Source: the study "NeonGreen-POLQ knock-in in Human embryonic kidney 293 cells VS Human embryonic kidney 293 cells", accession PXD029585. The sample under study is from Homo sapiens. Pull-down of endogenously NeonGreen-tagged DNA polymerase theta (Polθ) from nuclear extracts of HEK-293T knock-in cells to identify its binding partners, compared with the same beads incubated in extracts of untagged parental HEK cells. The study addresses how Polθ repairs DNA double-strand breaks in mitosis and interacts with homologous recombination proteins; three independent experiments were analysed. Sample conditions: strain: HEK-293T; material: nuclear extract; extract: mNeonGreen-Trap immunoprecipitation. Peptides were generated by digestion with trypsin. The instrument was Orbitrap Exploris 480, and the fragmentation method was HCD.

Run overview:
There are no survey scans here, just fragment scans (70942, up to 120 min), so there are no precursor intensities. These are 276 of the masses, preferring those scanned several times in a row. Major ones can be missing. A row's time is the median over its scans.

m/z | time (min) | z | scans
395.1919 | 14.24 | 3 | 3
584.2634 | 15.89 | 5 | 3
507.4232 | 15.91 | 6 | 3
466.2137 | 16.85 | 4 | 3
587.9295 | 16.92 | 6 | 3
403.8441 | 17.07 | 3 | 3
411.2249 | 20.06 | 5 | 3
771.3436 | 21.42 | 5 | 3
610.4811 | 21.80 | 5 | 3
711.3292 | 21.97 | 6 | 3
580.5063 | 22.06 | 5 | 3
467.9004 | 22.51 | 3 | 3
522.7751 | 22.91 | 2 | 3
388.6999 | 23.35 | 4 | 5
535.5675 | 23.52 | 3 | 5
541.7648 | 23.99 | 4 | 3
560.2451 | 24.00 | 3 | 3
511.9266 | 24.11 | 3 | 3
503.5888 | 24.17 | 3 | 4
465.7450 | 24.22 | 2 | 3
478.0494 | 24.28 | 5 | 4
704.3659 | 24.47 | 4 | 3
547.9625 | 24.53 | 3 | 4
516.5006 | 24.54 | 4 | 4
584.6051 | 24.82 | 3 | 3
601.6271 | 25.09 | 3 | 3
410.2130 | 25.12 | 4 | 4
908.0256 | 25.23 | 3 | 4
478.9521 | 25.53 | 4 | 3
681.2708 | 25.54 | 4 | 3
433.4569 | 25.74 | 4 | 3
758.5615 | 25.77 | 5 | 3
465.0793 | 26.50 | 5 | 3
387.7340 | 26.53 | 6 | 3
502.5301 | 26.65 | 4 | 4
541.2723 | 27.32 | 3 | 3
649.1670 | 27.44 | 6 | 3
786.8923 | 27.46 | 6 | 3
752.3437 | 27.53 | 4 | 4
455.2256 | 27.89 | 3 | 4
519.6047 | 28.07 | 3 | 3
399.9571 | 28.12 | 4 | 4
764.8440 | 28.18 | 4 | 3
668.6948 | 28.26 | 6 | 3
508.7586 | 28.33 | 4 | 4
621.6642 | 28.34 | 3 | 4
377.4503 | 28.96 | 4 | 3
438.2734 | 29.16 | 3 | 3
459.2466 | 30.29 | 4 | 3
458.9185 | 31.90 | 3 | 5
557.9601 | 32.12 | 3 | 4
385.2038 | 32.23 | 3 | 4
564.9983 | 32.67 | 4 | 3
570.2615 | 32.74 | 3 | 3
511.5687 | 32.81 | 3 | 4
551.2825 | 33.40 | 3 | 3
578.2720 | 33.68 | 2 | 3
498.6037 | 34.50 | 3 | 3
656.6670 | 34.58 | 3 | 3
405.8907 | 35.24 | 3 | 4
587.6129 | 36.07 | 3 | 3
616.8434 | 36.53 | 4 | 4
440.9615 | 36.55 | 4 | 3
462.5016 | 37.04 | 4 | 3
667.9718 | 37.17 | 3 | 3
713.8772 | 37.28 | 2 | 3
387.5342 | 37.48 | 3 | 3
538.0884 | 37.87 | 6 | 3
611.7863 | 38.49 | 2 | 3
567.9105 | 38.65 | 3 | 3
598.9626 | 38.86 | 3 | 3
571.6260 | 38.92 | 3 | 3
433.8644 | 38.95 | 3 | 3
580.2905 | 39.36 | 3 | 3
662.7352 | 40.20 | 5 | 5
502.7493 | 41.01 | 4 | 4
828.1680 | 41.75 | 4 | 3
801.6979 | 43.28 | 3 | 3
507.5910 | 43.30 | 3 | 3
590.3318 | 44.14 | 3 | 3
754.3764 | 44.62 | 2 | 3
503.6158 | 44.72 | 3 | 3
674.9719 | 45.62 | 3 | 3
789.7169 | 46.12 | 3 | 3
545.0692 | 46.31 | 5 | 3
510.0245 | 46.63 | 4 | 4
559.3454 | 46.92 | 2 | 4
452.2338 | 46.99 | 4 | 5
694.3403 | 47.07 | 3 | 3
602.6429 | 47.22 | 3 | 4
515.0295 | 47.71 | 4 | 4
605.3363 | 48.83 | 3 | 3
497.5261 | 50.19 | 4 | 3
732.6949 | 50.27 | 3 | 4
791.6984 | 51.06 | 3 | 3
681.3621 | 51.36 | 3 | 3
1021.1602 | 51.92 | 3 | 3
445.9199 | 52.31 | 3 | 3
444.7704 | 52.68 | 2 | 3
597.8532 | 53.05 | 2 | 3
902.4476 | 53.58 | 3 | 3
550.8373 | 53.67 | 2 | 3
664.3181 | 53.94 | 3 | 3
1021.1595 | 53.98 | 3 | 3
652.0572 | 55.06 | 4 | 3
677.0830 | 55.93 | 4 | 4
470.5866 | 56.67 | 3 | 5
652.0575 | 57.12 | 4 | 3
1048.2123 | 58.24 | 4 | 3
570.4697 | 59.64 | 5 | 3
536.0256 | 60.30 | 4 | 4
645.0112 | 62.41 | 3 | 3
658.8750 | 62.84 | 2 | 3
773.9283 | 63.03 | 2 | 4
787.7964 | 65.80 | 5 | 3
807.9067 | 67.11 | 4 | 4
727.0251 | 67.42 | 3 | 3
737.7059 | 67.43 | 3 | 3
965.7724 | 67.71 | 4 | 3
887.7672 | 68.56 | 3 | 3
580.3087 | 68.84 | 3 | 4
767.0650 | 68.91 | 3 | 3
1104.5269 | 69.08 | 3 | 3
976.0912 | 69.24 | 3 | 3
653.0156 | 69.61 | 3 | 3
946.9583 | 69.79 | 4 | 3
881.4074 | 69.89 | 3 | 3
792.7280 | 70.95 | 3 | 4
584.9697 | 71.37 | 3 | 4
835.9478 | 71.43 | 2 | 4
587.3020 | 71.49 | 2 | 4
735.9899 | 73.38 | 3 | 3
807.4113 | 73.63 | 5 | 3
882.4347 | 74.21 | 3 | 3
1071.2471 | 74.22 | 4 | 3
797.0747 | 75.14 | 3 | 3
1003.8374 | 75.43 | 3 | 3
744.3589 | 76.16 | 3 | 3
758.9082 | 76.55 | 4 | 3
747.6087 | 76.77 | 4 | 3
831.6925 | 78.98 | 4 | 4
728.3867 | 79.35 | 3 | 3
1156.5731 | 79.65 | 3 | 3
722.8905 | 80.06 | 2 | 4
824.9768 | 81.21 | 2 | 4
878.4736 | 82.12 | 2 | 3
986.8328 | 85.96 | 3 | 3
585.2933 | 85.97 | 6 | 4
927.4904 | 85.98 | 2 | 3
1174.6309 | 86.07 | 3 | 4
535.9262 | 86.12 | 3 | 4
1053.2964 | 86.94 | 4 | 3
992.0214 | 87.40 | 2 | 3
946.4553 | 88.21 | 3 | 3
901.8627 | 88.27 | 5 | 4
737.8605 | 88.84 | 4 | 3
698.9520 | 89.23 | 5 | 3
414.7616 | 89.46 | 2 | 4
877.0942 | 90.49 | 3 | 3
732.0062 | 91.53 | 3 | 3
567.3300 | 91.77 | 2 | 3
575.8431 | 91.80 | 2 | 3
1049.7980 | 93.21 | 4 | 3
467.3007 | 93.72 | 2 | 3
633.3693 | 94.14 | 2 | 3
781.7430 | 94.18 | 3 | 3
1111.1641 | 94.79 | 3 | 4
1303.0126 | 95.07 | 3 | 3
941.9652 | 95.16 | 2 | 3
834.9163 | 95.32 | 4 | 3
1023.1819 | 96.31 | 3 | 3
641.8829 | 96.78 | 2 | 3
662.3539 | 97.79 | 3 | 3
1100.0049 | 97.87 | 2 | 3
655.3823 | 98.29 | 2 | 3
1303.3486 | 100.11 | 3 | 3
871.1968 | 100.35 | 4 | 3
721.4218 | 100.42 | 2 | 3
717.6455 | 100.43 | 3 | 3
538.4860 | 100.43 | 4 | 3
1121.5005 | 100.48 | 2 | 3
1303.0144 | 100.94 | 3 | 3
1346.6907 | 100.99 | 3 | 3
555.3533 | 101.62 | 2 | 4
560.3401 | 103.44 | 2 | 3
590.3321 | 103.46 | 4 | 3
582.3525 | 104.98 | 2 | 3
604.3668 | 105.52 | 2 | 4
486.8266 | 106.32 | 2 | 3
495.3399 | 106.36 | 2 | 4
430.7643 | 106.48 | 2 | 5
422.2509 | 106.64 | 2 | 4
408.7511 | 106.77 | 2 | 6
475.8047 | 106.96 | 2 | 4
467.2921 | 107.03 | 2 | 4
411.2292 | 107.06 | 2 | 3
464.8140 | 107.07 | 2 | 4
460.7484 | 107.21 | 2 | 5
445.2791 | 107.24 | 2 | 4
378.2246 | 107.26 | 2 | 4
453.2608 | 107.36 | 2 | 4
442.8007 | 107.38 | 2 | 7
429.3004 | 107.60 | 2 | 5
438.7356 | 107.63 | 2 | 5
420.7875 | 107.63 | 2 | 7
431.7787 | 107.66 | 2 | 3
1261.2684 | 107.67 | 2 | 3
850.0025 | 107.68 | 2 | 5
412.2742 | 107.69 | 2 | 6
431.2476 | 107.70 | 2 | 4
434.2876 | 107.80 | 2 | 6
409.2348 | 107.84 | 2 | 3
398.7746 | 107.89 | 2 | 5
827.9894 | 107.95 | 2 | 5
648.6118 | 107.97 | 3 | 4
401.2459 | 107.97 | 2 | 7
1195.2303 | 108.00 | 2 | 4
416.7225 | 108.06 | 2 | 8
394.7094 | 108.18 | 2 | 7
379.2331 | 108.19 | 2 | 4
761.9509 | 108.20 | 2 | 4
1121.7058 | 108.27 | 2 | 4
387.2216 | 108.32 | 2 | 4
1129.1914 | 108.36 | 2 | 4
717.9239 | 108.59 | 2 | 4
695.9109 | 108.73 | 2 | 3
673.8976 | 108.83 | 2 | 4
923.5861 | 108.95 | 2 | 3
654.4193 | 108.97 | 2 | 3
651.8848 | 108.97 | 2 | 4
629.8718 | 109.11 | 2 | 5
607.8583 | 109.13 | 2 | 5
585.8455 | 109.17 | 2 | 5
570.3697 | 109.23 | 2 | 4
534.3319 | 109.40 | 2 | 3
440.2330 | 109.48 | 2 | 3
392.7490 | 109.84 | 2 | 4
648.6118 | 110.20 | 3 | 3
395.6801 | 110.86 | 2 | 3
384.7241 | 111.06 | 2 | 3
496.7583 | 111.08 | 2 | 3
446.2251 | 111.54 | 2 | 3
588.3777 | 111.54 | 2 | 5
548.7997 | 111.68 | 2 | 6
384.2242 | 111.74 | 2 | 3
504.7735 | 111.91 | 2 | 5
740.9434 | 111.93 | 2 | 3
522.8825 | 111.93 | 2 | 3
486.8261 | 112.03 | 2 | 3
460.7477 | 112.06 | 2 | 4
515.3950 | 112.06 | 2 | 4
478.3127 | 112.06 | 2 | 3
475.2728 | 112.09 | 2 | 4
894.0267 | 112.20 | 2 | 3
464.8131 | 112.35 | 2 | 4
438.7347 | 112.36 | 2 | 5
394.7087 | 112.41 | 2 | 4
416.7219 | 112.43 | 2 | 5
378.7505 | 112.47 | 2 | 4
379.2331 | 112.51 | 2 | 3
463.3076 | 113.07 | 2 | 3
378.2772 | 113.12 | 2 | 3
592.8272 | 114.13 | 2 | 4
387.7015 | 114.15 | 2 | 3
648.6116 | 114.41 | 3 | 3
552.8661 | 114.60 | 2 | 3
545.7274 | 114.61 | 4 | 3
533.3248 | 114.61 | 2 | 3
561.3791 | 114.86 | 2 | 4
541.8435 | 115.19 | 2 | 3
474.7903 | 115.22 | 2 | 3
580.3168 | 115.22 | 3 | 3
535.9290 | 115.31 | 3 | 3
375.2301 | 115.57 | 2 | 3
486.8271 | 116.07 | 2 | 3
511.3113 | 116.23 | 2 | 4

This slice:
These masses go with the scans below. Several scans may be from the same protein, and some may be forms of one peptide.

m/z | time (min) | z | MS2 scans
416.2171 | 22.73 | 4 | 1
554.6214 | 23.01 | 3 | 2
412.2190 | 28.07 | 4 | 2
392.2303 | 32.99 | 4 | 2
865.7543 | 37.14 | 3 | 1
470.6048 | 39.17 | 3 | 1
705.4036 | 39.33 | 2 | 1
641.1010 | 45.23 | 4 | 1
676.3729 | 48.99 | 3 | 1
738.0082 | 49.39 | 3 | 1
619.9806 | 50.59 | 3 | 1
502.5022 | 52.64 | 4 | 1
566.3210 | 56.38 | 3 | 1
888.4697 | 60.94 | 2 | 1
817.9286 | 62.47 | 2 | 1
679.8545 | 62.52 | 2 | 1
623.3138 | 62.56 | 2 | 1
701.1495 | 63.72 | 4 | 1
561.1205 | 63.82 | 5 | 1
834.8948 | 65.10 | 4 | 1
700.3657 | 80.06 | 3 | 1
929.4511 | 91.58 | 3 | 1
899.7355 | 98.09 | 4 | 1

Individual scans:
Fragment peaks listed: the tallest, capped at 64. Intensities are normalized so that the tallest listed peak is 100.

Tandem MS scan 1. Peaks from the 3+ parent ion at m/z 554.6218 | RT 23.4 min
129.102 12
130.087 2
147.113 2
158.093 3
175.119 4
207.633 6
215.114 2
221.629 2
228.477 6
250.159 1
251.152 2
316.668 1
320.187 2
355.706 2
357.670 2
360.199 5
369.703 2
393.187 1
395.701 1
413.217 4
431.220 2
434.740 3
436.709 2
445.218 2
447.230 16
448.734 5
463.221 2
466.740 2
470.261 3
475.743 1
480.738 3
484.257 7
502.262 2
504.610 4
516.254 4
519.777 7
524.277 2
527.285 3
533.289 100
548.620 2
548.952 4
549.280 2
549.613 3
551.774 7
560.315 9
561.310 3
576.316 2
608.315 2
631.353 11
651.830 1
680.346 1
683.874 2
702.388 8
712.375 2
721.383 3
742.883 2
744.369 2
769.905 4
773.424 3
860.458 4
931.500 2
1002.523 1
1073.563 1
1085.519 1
Ranking:
- RREM[Oxidation]AAASAAAISGAGR (confident)
Protein: Kinesin-like protein KIF22 (KIF22, Q14807)
Assignments: 175.119 is y1 +R, 360.199 is y4 +GAG, 447.230 is y5 +S, 560.315 is y6 +I, 631.353 is y7 +A, 702.388 is y8 +A, 773.424 is y9 +A, 860.458 is y10 +S, 931.500 is y11 +A, 1002.523 is y12 +A, 1073.563 is y13 +A, 221.629 is b3++ +RRE, 445.218 is b8++, 480.738 is b9++ +A, 516.254 is b10++ +A, 551.774 is b11++ +A, 608.315 is b12++ +I, 651.830 is b13++ +S, 680.346 is b14++ +G, 744.369 is b16++ +AG, 158.093 is y1-NH3, 215.114 is y2-NH3, 357.670 is b6-NH3++, 393.187 is b7-NH3++, 436.709 is b8-NH3++, 1085.519 is b11-NH3, 533.289 is prec-CH4SO+++, 548.620 is prec-H2O+++, 548.952 is prec-NH3+++

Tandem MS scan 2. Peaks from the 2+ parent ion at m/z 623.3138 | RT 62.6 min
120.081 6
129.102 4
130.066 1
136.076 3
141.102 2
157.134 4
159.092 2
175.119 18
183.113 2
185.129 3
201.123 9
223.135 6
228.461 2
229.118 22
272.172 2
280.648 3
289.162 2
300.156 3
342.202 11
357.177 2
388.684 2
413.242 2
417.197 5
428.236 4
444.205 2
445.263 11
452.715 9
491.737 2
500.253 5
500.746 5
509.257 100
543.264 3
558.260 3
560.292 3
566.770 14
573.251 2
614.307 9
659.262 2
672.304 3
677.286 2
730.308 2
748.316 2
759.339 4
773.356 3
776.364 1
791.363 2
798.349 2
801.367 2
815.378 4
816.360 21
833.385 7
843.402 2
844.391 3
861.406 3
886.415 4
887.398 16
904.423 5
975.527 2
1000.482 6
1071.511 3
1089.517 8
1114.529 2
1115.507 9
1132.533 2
Ranking:
- IDLAGSEDNRR (confident)
Protein: Kinesin-like protein KIF22 (KIF22, Q14807)
Assignments: 175.119 is y1 +R, 445.263 is y3 +NR, 560.292 is y4 +D, 776.364 is y6 +SE, 388.684 is y6++, 833.385 is y7 +G, 417.197 is y7++, 904.423 is y8 +A, 452.715 is y8++, 509.257 is y9++ +L, 1132.533 is y10 +D, 566.770 is y10++, 229.118 is b2 +ID, 342.202 is b3 +L, 413.242 is b4 +A, 801.367 is b8, 1071.511 is b10 +NR, 428.236 is y3-NH3, 543.264 is y4-NH3, 672.304 is y5-NH3, 759.339 is y6-NH3, 815.378 is y7-H2O, 816.360 is y7-NH3, 886.415 is y8-H2O, 887.398 is y8-NH3, 444.205 is y8-NH3++, 1000.482 is y9-NH3, 500.253 is y9-H2O++, 500.746 is y9-NH3++, 1114.529 is y10-H2O, 1115.507 is y10-NH3, 558.260 is y10-NH3++, 201.123 is a2, 614.307 is prec-H2O++, 157.134 is int. LA-CO, 185.129 is int. LA, 300.156 is int. DLA, 357.177 is int. DLAG

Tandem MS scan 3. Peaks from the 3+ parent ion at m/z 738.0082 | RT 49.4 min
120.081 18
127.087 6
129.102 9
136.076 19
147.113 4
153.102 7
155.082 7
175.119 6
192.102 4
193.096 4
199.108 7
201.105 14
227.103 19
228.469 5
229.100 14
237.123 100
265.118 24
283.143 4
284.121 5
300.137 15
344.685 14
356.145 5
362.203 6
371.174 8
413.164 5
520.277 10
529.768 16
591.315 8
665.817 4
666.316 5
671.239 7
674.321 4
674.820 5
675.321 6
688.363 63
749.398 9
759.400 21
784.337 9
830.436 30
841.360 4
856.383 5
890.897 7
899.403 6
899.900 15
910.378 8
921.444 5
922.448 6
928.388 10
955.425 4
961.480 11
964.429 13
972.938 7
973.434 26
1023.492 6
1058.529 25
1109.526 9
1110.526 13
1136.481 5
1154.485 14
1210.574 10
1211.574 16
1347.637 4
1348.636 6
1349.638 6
Ranking:
- GPEEEEIGSPEPMAAPASASQK (confident)
Protein: Kinesin-like protein KIF22 (KIF22, Q14807)
Assignments: 147.113 is y1 +K, 362.203 is y3 +SQ, 520.277 is y5 +SA, 591.315 is y6 +A, 688.363 is y7 +P, 344.685 is y7++, 759.400 is y8 +A, 830.436 is y9 +A, 961.480 is y10 +M, 1058.529 is y11 +P, 529.768 is y11++, 155.082 is b2 +GP, 284.121 is b3 +E, 413.164 is b4 +E, 784.337 is b7 +EEI, 841.360 is b8 +G, 928.388 is b9 +S, 1154.485 is b11 +PE, 129.102 is y1-H2O, 910.378 is b9-H2O, 1136.481 is b11-H2O, 127.087 is a2, 300.137 is int. PMA, 356.145 is int. PEE, 371.174 is int. PMAA

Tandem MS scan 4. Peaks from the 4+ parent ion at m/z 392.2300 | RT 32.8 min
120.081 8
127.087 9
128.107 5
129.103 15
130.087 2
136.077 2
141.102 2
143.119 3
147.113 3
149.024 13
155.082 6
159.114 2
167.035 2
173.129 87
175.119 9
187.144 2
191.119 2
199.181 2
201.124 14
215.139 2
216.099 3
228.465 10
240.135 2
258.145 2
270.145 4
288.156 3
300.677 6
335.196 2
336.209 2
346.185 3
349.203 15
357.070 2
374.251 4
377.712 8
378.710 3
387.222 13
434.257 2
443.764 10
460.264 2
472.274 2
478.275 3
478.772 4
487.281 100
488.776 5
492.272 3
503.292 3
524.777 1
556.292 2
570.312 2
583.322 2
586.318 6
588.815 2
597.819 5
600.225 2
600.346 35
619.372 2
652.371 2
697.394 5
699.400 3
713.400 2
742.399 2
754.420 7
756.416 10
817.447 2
Ranking:
- LSQKELLGPPEAKR (confident)
Protein: Kinesin-like protein KIF22 (KIF22, Q14807)
Assignments: 175.119 is y1 +R, 374.251 is y3 +AK, 503.292 is y4 +E, 600.346 is y5 +P, 300.677 is y5++, 697.394 is y6 +P, 349.203 is y6++, 754.420 is y7 +G, 377.712 is y7++, 434.257 is y8++ +L, 619.372 is y11++ +KEL, 201.124 is b2 +LS, 586.318 is b5 +QKE, 699.400 is b6 +L, 583.322 is y5-NH3, 173.129 is a2, 127.087 is int. GP-CO, 155.082 is int. GP, 216.099 is int. SQ, 240.135 is int. KE-H2O, 258.145 is int. KE

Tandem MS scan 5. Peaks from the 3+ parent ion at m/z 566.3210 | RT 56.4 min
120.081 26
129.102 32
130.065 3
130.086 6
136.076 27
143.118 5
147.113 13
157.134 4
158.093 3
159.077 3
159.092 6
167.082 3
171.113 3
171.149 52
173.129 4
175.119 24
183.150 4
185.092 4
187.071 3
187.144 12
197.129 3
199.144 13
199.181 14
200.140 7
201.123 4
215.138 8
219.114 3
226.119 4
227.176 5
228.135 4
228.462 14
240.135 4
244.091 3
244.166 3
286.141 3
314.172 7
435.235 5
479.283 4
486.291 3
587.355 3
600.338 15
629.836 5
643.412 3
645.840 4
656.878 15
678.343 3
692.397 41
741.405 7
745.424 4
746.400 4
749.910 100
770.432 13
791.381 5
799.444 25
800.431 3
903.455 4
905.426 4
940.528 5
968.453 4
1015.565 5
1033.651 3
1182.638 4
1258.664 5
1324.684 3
Ranking:
- VVDALNQGLPRVPYR (confident)
Protein: Kinesin-like protein KIF22 (KIF22, Q14807)
Assignments: 175.119 is y1 +R, 435.235 is y3 +PY, 479.283 is y8++, 600.338 is y10++ +NQ, 656.878 is y11++ +L, 692.397 is y12++ +A, 749.910 is y13++ +D, 799.444 is y14++ +V, 199.144 is b2 +VV, 314.172 is b3 +D, 158.093 is y1-NH3, 770.432 is y6-NH3, 940.528 is y8-NH3, 1182.638 is y10-NH3, 171.149 is a2, 143.118 is int. GL-CO, 159.077 is int. DA-CO, 171.113 is int. GL, 187.071 is int. DA, 197.129 is int. VP, 200.140 is int. LN-CO, 228.135 is int. LN, 286.141 is int. VDA, 136.076 is immonium Y

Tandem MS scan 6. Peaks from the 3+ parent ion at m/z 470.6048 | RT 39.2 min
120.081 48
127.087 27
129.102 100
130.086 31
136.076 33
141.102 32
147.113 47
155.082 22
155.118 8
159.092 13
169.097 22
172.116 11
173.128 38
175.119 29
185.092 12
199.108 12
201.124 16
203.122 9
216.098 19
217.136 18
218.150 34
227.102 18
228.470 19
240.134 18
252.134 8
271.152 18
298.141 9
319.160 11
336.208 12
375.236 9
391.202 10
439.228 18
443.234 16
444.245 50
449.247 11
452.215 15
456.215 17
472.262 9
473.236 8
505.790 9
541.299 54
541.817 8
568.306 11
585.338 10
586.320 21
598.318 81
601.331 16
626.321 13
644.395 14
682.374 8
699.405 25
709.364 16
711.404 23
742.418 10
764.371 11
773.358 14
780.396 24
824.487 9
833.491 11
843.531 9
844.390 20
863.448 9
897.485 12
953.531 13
Relative to scan 4, this peptide measures about 156.10 Da lighter. Recurring here: that scan's b2, b5 and b6. Shifted by that mass, divided by the ion's charge: that scan's y3 to 218.150 (y2 here), y5 to 444.245 (y4 here), y6 to 541.299 (y5 here), y6++ to 271.152 (y5++ here), y7 to 598.318 (y6 here).
Ranking:
- LSQKELLGPPEAK (confident)
Protein: Kinesin-like protein KIF22 (KIF22, Q14807)
Assignments: 147.113 is y1 +K, 218.150 is y2 +A, 444.245 is y4 +PE, 541.299 is y5 +P, 271.152 is y5++, 598.318 is y6 +G, 711.404 is y7 +L, 824.487 is y8 +L, 953.531 is y9 +E, 201.124 is b2 +LS, 586.320 is b5 +QKE, 699.405 is b6 +L, 129.102 is y1-H2O, 130.086 is y1-NH3, 568.306 is b5-H2O, 682.374 is b6-NH3, 173.128 is a2, 252.134 is int. GPP, 298.141 is int. PEA, 473.236 is int. SQKE

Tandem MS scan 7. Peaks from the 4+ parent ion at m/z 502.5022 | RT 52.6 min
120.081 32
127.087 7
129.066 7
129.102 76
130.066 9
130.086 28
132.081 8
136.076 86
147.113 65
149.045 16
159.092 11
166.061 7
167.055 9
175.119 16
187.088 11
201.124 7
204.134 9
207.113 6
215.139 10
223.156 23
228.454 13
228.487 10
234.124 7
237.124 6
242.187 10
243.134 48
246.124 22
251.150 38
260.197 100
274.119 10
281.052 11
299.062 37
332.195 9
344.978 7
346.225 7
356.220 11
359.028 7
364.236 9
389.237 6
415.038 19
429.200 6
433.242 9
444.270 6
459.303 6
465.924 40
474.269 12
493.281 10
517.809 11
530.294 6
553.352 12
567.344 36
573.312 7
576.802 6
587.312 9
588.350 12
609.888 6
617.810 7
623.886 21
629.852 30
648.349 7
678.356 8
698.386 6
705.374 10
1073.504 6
Ranking: no reliable match

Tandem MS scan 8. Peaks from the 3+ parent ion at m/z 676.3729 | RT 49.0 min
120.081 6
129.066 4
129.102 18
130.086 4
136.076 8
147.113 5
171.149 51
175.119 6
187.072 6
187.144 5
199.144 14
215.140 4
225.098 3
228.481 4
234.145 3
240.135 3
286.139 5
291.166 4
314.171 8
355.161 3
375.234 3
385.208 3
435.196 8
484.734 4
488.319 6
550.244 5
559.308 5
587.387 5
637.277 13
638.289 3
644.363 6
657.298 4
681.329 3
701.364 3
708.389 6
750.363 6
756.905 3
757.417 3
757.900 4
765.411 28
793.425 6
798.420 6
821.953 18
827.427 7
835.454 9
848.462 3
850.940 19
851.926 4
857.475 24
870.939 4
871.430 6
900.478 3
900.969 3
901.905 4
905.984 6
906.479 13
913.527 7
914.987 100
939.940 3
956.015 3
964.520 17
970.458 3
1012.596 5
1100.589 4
Compared with scan 5, this peptide measures about 330.16 Da heavier. The peaks in common include scan 5's b2 and b3. Shifted by that mass, divided by the ion's charge: scan 5's y8++ to 644.363 (y11++ here), y10++ to 765.411 (y13++ here), y11++ to 821.953 (y14++ here), y12++ to 857.475 (y15++ here), y13++ to 914.987 (y16++ here).
Ranking:
- VVDALNQGLPRVPYRDSK (confident)
Protein: Kinesin-like protein KIF22 (KIF22, Q14807)
Assignments: 147.113 is y1 +K, 234.145 is y2 +S, 559.308 is y9++, 644.363 is y11++ +GL, 708.389 is y12++ +Q, 765.411 is y13++ +N, 821.953 is y14++ +L, 857.475 is y15++ +A, 914.987 is y16++ +D, 964.520 is y17++ +V, 199.144 is b2 +VV, 314.171 is b3 +D, 385.208 is b4 +A, 129.102 is y1-H2O, 130.086 is y1-NH3, 1100.589 is y9-NH3, 756.905 is y13-NH3++, 848.462 is y15-H2O++, 905.984 is y16-H2O++, 906.479 is y16-NH3++, 956.015 is y17-NH3++, 171.149 is a2, 187.072 is int. DA, 286.139 is int. VDA, 435.196 is int. YRD, 136.076 is immonium Y

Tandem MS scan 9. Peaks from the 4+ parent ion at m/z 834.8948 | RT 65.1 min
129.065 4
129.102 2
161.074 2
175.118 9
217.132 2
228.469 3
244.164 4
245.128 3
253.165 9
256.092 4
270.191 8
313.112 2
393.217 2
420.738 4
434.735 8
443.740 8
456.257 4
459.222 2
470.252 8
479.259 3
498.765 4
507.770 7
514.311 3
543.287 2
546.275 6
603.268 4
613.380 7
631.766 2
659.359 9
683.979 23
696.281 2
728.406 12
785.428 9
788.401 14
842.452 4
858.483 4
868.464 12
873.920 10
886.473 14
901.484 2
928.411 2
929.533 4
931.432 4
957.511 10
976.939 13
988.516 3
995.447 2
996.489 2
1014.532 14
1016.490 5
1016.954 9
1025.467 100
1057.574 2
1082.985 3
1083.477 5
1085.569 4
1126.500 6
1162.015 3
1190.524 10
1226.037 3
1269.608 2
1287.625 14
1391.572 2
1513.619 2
Ranking:
- LRPFVDGTAGASDPPCVRGM[Oxidation]DSCSLEIANWR (confident)
Protein: Kinesin-like protein KIF22 (KIF22, Q14807)
Assignments: 175.118 is y1 +R, 546.275 is y4 +ANW, 659.359 is y5 +I, 788.401 is y6 +E, 901.484 is y7 +L, 988.516 is y8 +S, 928.411 is y16++, 976.939 is y17++ +P, 1025.467 is y18++ +P, 683.979 is y18+++, 1082.985 is y19++ +D, 1126.500 is y20++ +S, 1162.015 is y21++ +A, 1190.524 is y22++ +G, 1226.037 is y23++ +A, 270.191 is b2 +LR, 514.311 is b4 +PF, 613.380 is b5 +V, 728.406 is b6 +D, 785.428 is b7 +G, 393.217 is b7++, 886.473 is b8 +T, 443.740 is b8++, 957.511 is b9 +A, 479.259 is b9++, 1014.532 is b10 +G, 507.770 is b10++, 1085.569 is b11 +A, 543.287 is b11++, 1287.625 is b13 +SD, 1016.954 is y18-NH3++, 253.165 is b2-NH3, 868.464 is b8-H2O, 434.735 is b8-H2O++, 470.252 is b9-H2O++, 498.765 is b10-H2O++, 1269.608 is b13-H2O, 858.483 is a8, 1057.574 is a11, 129.065 is int. AG, 217.132 is int. PF-CO, 245.128 is int. PF, 459.222 is int. PFVD

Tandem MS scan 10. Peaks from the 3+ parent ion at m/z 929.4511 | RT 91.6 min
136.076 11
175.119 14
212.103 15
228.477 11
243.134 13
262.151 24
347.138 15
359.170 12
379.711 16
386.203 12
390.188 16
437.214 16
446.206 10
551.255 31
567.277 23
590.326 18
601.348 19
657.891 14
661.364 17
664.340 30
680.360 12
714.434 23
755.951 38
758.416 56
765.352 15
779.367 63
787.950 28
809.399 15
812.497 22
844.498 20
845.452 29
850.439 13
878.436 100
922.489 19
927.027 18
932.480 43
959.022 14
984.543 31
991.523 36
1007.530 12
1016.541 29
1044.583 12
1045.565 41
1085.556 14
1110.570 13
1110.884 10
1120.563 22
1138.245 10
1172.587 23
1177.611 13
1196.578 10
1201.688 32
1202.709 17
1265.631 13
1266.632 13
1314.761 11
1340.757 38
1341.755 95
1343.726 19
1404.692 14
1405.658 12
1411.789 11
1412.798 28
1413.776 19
Ranking:
- EEGAEGRPWALSVTMSYLEIYQEK (probable)
Protein: Kinesin-like protein KIF22 (KIF22, Q14807)
Assignments: 567.277 is y4, 680.360 is y5 +I, 809.399 is y6 +E, 922.489 is y7 +L, 1085.556 is y8 +Y, 1172.587 is y9 +S, 1404.692 is y11 +TM, 1196.578 is b11, 386.203 is y3-H2O, 136.076 is immonium Y
Looks chimeric with: MSQVAPSLSALIGEAVGAR/2 at m/z 929.00, with 175.119 is y1, 347.138 is b3, 446.206 is b4, 1340.757 is y14, 1411.789 is y15

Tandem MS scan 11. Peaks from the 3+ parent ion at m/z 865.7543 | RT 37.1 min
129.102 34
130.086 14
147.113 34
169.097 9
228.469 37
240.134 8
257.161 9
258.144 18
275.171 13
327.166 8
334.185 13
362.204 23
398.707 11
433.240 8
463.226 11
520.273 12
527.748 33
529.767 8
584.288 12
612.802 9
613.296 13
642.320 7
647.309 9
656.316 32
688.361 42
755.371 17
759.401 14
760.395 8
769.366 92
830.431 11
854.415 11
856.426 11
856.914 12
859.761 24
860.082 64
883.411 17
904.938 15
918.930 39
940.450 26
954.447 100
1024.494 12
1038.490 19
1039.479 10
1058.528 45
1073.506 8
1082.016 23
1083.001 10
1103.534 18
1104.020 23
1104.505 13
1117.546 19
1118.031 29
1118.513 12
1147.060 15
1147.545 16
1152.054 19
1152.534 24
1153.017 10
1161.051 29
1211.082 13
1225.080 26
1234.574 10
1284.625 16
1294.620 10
Relative to scan 3, this peptide measures about 383.24 Da heavier. Recurring here: scan 3's y1, y3, y5, y7, y8, y9, y11 and y11++.
Ranking:
- RARGPEEEEIGSPEPMAAPASASQK (confident)
Protein: Kinesin-like protein KIF22 (KIF22, Q14807)
Assignments: 147.113 is y1 +K, 275.171 is y2 +Q, 362.204 is y3 +S, 433.240 is y4 +A, 520.273 is y5 +S, 688.361 is y7 +PA, 759.401 is y8 +A, 830.431 is y9 +A, 1058.528 is y11 +PM, 529.767 is y11++, 1284.625 is y13 +PE, 334.185 is b6++, 398.707 is b7++ +E, 463.226 is b8++ +E, 527.748 is b9++ +E, 584.288 is b10++ +I, 612.802 is b11++ +G, 656.316 is b12++ +S, 769.366 is b14++ +PE, 883.411 is b16++ +PM, 918.930 is b17++ +A, 954.447 is b18++ +A, 1038.490 is b20++ +PA, 1082.016 is b21++ +S, 1161.051 is b23++ +AS, 1225.080 is b24++ +Q, 129.102 is y1-H2O, 130.086 is y1-NH3, 257.161 is y2-H2O, 258.144 is y2-NH3, 647.309 is b12-H2O++, 1152.534 is b23-NH3++, 860.082 is prec-NH3+++, 169.097 is int. AP, 240.134 is int. AAP, 327.166 is int. APAS

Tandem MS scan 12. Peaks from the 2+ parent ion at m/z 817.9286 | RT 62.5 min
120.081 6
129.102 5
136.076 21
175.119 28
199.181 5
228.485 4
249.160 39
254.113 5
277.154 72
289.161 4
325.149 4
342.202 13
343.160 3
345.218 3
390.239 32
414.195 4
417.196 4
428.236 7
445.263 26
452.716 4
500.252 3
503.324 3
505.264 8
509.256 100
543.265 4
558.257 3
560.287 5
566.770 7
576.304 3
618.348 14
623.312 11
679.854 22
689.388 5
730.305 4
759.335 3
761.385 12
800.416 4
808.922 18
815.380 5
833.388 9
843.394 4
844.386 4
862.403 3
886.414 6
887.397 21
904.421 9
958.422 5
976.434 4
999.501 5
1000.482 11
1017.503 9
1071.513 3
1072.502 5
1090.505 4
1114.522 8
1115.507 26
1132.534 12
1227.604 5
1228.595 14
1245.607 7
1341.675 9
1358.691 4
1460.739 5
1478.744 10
Compared with scan 2, this peptide measures about 389.23 Da heavier. The peaks in common include scan 2's y4, y7, y7++, y8, y8++, y9++, y10 and y10++. Shifted by that mass: scan 2's b2 to 618.348 (b5 here), b10 to 1460.739 (b13 here).
Ranking:
- LYLIDLAGSEDNRR (confident)
Protein: Kinesin-like protein KIF22 (KIF22, Q14807)
Assignments: 175.119 is y1 +R, 445.263 is y3 +NR, 560.287 is y4 +D, 833.388 is y7 +GSE, 417.196 is y7++, 904.421 is y8 +A, 452.716 is y8++, 1017.503 is y9 +L, 509.256 is y9++, 1132.534 is y10 +D, 566.770 is y10++, 1245.607 is y11 +I, 623.312 is y11++, 1358.691 is y12 +L, 679.854 is y12++, 761.385 is y13++ +Y, 277.154 is b2 +LY, 390.239 is b3 +L, 503.324 is b4 +I, 618.348 is b5 +D, 1460.739 is b13, 428.236 is y3-NH3, 543.265 is y4-NH3, 759.335 is y6-NH3, 815.380 is y7-H2O, 886.414 is y8-H2O, 887.397 is y8-NH3, 999.501 is y9-H2O, 1000.482 is y9-NH3, 500.252 is y9-H2O++, 1114.522 is y10-H2O, 1115.507 is y10-NH3, 558.257 is y10-NH3++, 1227.604 is y11-H2O, 1228.595 is y11-NH3, 1341.675 is y12-NH3, 249.160 is a2, 808.922 is prec-H2O++, 342.202 is int. LID, 505.264 is int. YLID, 136.076 is immonium Y

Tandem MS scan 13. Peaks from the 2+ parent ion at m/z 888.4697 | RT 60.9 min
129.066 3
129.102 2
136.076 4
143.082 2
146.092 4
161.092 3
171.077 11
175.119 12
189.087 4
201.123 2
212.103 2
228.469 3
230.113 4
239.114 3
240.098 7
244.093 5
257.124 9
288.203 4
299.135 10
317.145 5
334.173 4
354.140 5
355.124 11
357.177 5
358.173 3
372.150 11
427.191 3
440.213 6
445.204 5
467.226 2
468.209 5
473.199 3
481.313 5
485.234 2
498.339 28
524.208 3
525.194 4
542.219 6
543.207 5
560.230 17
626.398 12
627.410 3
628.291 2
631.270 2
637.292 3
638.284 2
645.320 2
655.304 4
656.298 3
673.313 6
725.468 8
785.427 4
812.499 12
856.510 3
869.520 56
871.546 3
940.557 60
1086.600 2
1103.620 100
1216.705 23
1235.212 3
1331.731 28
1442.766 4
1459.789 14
Ranking:
- STQQDIYAGSVQPILR (confident)
Protein: Kinesin-like protein KIF22 (KIF22, Q14807)
Assignments: 175.119 is y1 +R, 288.203 is y2 +L, 498.339 is y4 +PI, 626.398 is y5 +Q, 725.468 is y6 +V, 812.499 is y7 +S, 869.520 is y8 +G, 940.557 is y9 +A, 1103.620 is y10 +Y, 1216.705 is y11 +I, 1331.731 is y12 +D, 1459.789 is y13 +Q, 189.087 is b2 +ST, 317.145 is b3 +Q, 445.204 is b4 +Q, 560.230 is b5 +D, 673.313 is b6 +I, 481.313 is y4-NH3, 1086.600 is y10-NH3, 1442.766 is y13-NH3, 785.427 is y14-H2O++, 171.077 is b2-H2O, 299.135 is b3-H2O, 427.191 is b4-H2O, 542.219 is b5-H2O, 543.207 is b5-NH3, 655.304 is b6-H2O, 161.092 is a2, 645.320 is a6, 129.066 is int. AG, 212.103 is int. TQ-H2O, 230.113 is int. TQ, 244.093 is int. QD, 257.124 is int. QQ, 357.177 is int. QDI, 358.173 is int. TQQ, 372.150 is int. QQD, 473.199 is int. TQQD, 485.234 is int. QQDI, 136.076 is immonium Y

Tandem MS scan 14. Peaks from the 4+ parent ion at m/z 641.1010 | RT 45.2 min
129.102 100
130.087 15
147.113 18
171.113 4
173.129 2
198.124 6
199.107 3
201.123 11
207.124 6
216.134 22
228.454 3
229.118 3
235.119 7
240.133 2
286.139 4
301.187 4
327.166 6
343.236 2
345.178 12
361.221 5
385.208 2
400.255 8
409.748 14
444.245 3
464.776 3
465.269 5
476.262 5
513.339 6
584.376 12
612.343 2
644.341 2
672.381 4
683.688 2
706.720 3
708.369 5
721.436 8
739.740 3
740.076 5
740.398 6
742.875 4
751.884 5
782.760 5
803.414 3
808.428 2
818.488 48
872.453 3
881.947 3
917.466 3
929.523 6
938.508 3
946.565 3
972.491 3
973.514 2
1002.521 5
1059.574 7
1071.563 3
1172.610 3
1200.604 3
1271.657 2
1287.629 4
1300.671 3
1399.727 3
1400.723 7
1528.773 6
Ranking:
- SKEVINRPFTNESLQPHALGPVK (confident)
Protein: Kinesin-like protein KIF22 (KIF22, Q14807)
Assignments: 147.113 is y1 +K, 343.236 is y3 +PV, 400.255 is y4 +G, 513.339 is y5 +L, 584.376 is y6 +A, 721.436 is y7 +H, 361.221 is y7++, 818.488 is y8 +P, 409.748 is y8++, 1059.574 is y19++, 706.720 is y19+++, 739.740 is y20+++ +V, 782.760 is y21+++ +E, 216.134 is b2 +SK, 345.178 is b3 +E, 444.245 is b4 +V, 708.369 is b12++, 751.884 is b13++ +S, 808.428 is b14++ +L, 872.453 is b15++ +Q, 683.688 is b18+++ +PHA, 740.398 is b20+++ +LG, 129.102 is y1-H2O, 130.087 is y1-NH3, 929.523 is y9-NH3, 465.269 is y9-NH3++, 198.124 is b2-H2O, 199.107 is b2-NH3, 327.166 is b3-H2O, 742.875 is b13-H2O++, 171.113 is int. LG, 173.129 is int. SL-CO, 201.123 is int. SL, 207.124 is int. PH-CO, 229.118 is int. EV, 235.119 is int. PH, 476.262 is int. LQPH, 740.076 is y20+++ M+1

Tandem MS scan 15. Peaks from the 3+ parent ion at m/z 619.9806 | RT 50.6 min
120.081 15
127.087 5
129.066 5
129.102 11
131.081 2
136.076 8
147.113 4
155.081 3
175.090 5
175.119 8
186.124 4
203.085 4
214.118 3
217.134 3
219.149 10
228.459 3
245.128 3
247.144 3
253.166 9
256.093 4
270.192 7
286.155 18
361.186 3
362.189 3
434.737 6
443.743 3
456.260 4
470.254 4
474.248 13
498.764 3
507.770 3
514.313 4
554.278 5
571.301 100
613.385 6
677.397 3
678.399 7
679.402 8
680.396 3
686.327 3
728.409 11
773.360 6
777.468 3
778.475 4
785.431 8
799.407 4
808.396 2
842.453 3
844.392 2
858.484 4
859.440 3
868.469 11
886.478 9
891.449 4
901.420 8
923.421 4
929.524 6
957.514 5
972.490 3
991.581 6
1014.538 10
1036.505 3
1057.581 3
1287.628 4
Relative to scan 9, the neutral mass is about 1478.63 Da lighter. Recurring here: scan 9's b7, b8, b8++, b9, b10, b10++, b13 and y1. Shifted by that mass, divided by the ion's charge: that scan's y18++ to 286.155 (y5++ here).
Ranking:
- LRPFVDGTAGASDPPCVR (confident)
Protein: Kinesin-like protein KIF22 (KIF22, Q14807)
Assignments: 175.119 is y1 +R, 474.248 is y4 +PCV, 571.301 is y5 +P, 286.155 is y5++, 686.327 is y6 +D, 773.360 is y7 +S, 844.392 is y8 +A, 901.420 is y9 +G, 270.192 is b2 +LR, 514.313 is b4 +PF, 613.385 is b5 +V, 728.409 is b6 +D, 785.431 is b7 +G, 886.478 is b8 +T, 443.743 is b8++, 957.514 is b9 +A, 1014.538 is b10 +G, 507.770 is b10++, 1287.628 is b13 +ASD, 554.278 is y5-NH3, 253.166 is b2-NH3, 127.087 is b2-NH3++, 868.469 is b8-H2O, 434.737 is b8-H2O++, 470.254 is b9-H2O++, 498.764 is b10-H2O++, 858.484 is a8, 929.524 is a9, 129.066 is int. AG, 175.090 is int. CV-CO, 203.085 is int. CV, 217.134 is int. PF-CO, 219.149 is int. FV-CO, 245.128 is int. PF, 247.144 is int. FV, 120.081 is immonium F

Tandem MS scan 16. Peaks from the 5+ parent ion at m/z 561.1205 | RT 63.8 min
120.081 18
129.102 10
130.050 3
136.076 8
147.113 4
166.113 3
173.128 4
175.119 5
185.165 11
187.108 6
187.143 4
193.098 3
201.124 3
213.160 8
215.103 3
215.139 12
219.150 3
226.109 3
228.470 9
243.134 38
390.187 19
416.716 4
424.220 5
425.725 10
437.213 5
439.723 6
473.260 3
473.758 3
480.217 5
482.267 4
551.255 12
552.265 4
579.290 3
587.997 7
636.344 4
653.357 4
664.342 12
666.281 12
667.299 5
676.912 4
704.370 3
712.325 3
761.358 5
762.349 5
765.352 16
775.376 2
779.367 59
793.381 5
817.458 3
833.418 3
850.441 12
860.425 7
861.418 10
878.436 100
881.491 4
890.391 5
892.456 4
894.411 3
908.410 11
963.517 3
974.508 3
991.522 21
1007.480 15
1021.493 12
Ranking:
- LTRLLQDSLGGSAHSILIANIAPERR (possible)
Protein: Kinesin-like protein KIF22 (KIF22, Q14807), if the peptide is right
Assignments: 175.119 is y1 +R, 166.113 is y2++ +R, 676.912 is y12++, 881.491 is y17++, 587.997 is y17+++, 215.139 is b2 +LT, 187.143 is a2

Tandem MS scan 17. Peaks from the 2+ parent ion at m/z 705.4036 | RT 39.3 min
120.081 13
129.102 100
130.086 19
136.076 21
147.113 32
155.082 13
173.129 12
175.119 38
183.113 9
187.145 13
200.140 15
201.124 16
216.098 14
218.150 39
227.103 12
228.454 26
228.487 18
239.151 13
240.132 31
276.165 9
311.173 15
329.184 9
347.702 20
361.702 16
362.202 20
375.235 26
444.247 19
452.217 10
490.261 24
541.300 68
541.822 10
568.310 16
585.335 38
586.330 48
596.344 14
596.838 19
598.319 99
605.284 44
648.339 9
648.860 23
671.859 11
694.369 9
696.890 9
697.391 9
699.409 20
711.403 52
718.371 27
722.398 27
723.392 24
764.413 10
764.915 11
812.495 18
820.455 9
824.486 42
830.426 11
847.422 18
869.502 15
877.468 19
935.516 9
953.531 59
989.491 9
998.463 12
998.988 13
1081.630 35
The same neutral mass as scan 6, in a different charge state and at about the same time. The peaks in common include scan 6's y1, y2, y4, y5, y6, y7, y8 and y9.
Ranking:
- LSQKELLGPPEAK (confident)
Protein: Kinesin-like protein KIF22 (KIF22, Q14807)
Assignments: 147.113 is y1 +K, 218.150 is y2 +A, 444.247 is y4 +PE, 541.300 is y5 +P, 598.319 is y6 +G, 711.403 is y7 +L, 824.486 is y8 +L, 953.531 is y9 +E, 1081.630 is y10 +K, 648.860 is y12++ +SQ, 201.124 is b2 +LS, 329.184 is b3 +Q, 586.330 is b5 +KE, 699.409 is b6 +L, 812.495 is b7 +L, 869.502 is b8 +G, 596.838 is b11++ +PPE, 129.102 is y1-H2O, 130.086 is y1-NH3, 200.140 is y2-H2O, 694.369 is y7-NH3, 935.516 is y9-H2O, 596.344 is y11-H2O++, 183.113 is b2-H2O, 311.173 is b3-H2O, 568.310 is b5-H2O, 173.129 is a2, 696.890 is prec-NH3++, 155.082 is int. GP, 216.098 is int. SQ, 227.103 is int. PE, 697.391 is prec-NH3++ M+1

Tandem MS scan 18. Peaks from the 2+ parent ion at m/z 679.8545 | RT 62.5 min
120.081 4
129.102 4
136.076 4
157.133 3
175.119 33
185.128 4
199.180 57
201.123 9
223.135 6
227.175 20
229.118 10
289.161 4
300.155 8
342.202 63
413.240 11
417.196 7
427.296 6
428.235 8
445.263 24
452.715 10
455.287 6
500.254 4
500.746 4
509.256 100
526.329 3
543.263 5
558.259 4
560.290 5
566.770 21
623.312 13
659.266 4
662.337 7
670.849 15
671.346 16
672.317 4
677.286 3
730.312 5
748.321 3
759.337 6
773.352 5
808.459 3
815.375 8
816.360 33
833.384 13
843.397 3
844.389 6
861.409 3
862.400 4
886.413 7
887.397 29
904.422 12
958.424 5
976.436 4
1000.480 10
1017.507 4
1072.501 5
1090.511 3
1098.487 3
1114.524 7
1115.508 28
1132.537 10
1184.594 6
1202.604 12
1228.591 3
Against scan 2, this peptide measures about 113.08 Da heavier. Shared peaks include scan 2's y4, y7, y7++, y8, y8++, y9++, y10 and y10++. Moved by the same mass: scan 2's b2 to 342.202 (b3 here), b3 to 455.287 (b4 here), b4 to 526.329 (b5 here), b10 to 1184.594 (b11 here).
Ranking:
- LIDLAGSEDNRR (confident)
Protein: Kinesin-like protein KIF22 (KIF22, Q14807)
Assignments: 175.119 is y1 +R, 445.263 is y3 +NR, 560.290 is y4 +D, 833.384 is y7 +GSE, 417.196 is y7++, 904.422 is y8 +A, 452.715 is y8++, 1017.507 is y9 +L, 509.256 is y9++, 1132.537 is y10 +D, 566.770 is y10++, 623.312 is y11++ +I, 227.175 is b2 +LI, 342.202 is b3 +D, 455.287 is b4 +L, 526.329 is b5 +A, 1184.594 is b11, 428.235 is y3-NH3, 543.263 is y4-NH3, 759.337 is y6-NH3, 815.375 is y7-H2O, 816.360 is y7-NH3, 886.413 is y8-H2O, 887.397 is y8-NH3, 1000.480 is y9-NH3, 500.254 is y9-H2O++, 500.746 is y9-NH3++, 1114.524 is y10-H2O, 1115.508 is y10-NH3, 558.259 is y10-NH3++, 1228.591 is y11-NH3, 199.180 is a2, 670.849 is prec-H2O++, 671.346 is prec-NH3++, 157.133 is int. LA-CO, 185.128 is int. LA, 201.123 is int. ID-CO, 229.118 is int. ID, 300.155 is int. DLA, 413.240 is int. IDLA

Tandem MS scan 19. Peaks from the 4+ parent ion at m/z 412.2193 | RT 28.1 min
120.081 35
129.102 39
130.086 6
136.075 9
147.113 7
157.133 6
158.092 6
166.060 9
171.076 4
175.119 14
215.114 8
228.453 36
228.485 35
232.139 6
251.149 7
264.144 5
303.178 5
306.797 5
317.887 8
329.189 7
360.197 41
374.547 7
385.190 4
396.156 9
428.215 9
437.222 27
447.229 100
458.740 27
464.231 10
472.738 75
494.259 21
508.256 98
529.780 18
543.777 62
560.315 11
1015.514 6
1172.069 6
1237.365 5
Relative to scan 1, this peptide measures about 16.00 Da lighter. Shared peaks include that scan's y1, y4, y5 and y6. Shifted by that mass, divided by the ion's charge: that scan's b8++ to 437.222, b9++ to 472.738, b10++ to 508.256, b11++ to 543.777.
Ranking:
- RREMAAASAAAISGAGR (confident)
Protein: Kinesin-like protein KIF22 (KIF22, Q14807)
Assignments: 175.119 is y1 +R, 232.139 is y2 +G, 303.178 is y3 +A, 360.197 is y4 +G, 447.229 is y5 +S, 560.315 is y6 +I, 437.222 is b8++, 472.738 is b9++ +A, 1015.514 is b10 +A, 508.256 is b10++, 543.777 is b11++ +A, 158.092 is y1-NH3, 215.114 is y2-NH3, 385.190 is b7-NH3++, 428.215 is b8-H2O++, 464.231 is b9-NH3++

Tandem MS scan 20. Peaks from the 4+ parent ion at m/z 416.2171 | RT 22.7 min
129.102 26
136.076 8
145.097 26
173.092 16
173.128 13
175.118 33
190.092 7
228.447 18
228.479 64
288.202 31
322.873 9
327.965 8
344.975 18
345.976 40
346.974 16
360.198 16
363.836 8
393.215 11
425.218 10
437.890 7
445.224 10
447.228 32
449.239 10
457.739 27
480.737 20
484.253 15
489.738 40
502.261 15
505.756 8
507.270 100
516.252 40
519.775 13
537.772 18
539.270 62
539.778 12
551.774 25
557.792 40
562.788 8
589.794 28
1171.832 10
Same neutral mass as scan 1, in a different charge state. Recurring here: scan 1's b8++, b9++, b10++, b11++, y1, y4 and y5.
Ranking:
- RREM[Oxidation]AAASAAAISGAGR (probable)
Protein: Kinesin-like protein KIF22 (KIF22, Q14807)
Assignments: 175.118 is y1 +R, 360.198 is y4 +GAG, 447.228 is y5 +S, 445.224 is b8++, 480.737 is b9++ +A, 516.252 is b10++ +A, 551.774 is b11++ +A, 457.739 is y11-NH3++, 425.218 is b3-NH3

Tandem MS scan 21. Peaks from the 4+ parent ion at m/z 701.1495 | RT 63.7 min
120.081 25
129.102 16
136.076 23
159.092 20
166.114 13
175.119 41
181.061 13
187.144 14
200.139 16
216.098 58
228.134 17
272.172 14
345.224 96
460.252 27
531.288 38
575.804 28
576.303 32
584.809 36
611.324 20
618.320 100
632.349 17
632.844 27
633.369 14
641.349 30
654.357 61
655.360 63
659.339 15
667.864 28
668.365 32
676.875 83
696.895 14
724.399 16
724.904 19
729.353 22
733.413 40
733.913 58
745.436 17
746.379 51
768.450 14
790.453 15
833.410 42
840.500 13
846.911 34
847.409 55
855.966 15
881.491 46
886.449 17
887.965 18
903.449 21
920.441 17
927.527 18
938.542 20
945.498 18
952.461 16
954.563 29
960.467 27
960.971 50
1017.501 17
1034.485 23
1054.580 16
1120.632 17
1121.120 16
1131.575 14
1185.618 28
Ranking:
- LTRLLQDSLGGSAHSILIANIAPERR (probable)
Protein: Kinesin-like protein KIF22 (KIF22, Q14807)
Assignments: 175.119 is y1 +R, 166.114 is y2++ +R, 745.436 is y13++, 881.491 is y17++, 840.500 is b7, 927.527 is b8 +S, 938.542 is b18++, 611.324 is y5-NH3, 187.144 is a2, 696.895 is prec-NH3++++

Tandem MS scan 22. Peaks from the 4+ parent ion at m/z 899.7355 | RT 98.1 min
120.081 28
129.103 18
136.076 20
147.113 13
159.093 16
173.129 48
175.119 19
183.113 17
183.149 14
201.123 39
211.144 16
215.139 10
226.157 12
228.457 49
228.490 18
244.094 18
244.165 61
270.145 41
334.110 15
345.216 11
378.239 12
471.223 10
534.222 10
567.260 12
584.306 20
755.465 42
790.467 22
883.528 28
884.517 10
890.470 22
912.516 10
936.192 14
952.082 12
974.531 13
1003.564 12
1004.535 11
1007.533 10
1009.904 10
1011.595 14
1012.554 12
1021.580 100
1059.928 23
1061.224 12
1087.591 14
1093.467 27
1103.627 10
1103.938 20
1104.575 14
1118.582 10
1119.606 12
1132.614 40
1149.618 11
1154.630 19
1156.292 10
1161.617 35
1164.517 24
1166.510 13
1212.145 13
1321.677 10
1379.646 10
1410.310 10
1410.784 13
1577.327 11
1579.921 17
Ranking:
- LSSMDPAMLERLLSLDRLLASQGSQGAPLLSTPK (probable)
Protein: Kinesin-like protein KIF22 (KIF22, Q14807)
Assignments: 147.113 is y1 +K, 244.165 is y2 +P, 345.216 is y3 +T, 755.465 is y7, 378.239 is y7++, 883.528 is y9 +GA, 1011.595 is y10 +Q, 912.516 is y18++, 1021.580 is y29+++, 1059.928 is y30+++ +D, 1132.614 is y32+++ +SM, 1161.617 is y33+++ +S, 201.123 is b2 +LS, 534.222 is b5 +SMD, 129.103 is y1-H2O, 226.157 is y2-H2O, 183.113 is b2-H2O, 270.145 is b3-H2O, 1012.554 is b18-H2O++, 1212.145 is b22-H2O++, 173.129 is a2, 183.149 is int. PL-CO, 211.144 is int. PL, 334.110 is int. SMD

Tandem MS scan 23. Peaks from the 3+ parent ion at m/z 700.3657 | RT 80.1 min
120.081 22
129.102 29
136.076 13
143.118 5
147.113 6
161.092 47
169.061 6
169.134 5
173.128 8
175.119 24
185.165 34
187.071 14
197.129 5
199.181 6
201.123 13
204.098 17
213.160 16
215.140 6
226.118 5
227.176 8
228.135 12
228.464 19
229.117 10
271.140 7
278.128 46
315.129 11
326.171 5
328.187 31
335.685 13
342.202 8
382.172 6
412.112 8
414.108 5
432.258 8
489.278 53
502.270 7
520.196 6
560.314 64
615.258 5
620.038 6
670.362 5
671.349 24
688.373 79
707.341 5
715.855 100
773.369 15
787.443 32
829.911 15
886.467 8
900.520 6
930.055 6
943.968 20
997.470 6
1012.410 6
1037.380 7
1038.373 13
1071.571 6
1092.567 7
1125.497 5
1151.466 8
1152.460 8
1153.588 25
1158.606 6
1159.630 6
Ranking:
- VLDLLDPASGDLVIREDCR (probable)
Protein: Kinesin-like protein KIF22 (KIF22, Q14807)
Assignments: 175.119 is y1 +R, 278.128 is y2 +C, 502.270 is y8++, 715.855 is y13++, 773.369 is y14++ +D, 829.911 is y15++ +L, 943.968 is y17++ +DL, 213.160 is b2 +VL, 328.187 is b3 +D, 707.341 is y13-NH3++, 185.165 is a2, 326.171 is int. LDP, 342.202 is int. LDL

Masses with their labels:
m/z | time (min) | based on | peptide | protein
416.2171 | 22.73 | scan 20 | RREM[Oxidation]AAASAAAISGAGR | KIF22
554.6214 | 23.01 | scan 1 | RREM[Oxidation]AAASAAAISGAGR | KIF22
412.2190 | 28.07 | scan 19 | RREMAAASAAAISGAGR | KIF22
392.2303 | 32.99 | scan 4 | LSQKELLGPPEAKR | KIF22
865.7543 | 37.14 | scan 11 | RARGPEEEEIGSPEPMAAPASASQK | KIF22
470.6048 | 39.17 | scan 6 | LSQKELLGPPEAK | KIF22
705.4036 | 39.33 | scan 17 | LSQKELLGPPEAK | KIF22
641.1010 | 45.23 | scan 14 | SKEVINRPFTNESLQPHALGPVK | KIF22
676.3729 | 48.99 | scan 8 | VVDALNQGLPRVPYRDSK | KIF22
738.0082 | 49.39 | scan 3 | GPEEEEIGSPEPMAAPASASQK | KIF22
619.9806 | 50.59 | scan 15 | LRPFVDGTAGASDPPCVR | KIF22
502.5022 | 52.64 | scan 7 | not assigned | -
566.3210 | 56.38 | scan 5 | VVDALNQGLPRVPYR | KIF22
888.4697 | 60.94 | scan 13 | STQQDIYAGSVQPILR | KIF22
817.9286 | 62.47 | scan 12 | LYLIDLAGSEDNRR | KIF22
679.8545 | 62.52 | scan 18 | LIDLAGSEDNRR | KIF22
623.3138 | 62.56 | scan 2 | IDLAGSEDNRR | KIF22
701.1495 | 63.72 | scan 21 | LTRLLQDSLGGSAHSILIANIAPERR | KIF22
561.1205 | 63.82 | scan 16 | LTRLLQDSLGGSAHSILIANIAPERR (uncertain) | KIF22, if the peptide is right
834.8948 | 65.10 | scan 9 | LRPFVDGTAGASDPPCVRGM[Oxidation]DSCSLEIANWR | KIF22
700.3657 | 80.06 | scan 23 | VLDLLDPASGDLVIREDCR | KIF22
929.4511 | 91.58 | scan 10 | EEGAEGRPWALSVTMSYLEIYQEK | KIF22
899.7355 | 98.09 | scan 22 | LSSMDPAMLERLLSLDRLLASQGSQGAPLLSTPK | KIF22

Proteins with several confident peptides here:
- Scans 1, 2, 3, 4, 5, 6, 8, 9, 10, 11, 12, 13, 14, 15, 17, 18, 19, 20, 21, 22 and 23: 18 peptides of Kinesin-like protein KIF22 (KIF22, Q14807). These scans cover residues 11-27, 50-80, 98-113, 160-202, 270-283, 307-350, 365-425 and 432-465 of its 665 residues. Scan 16 may belong here too.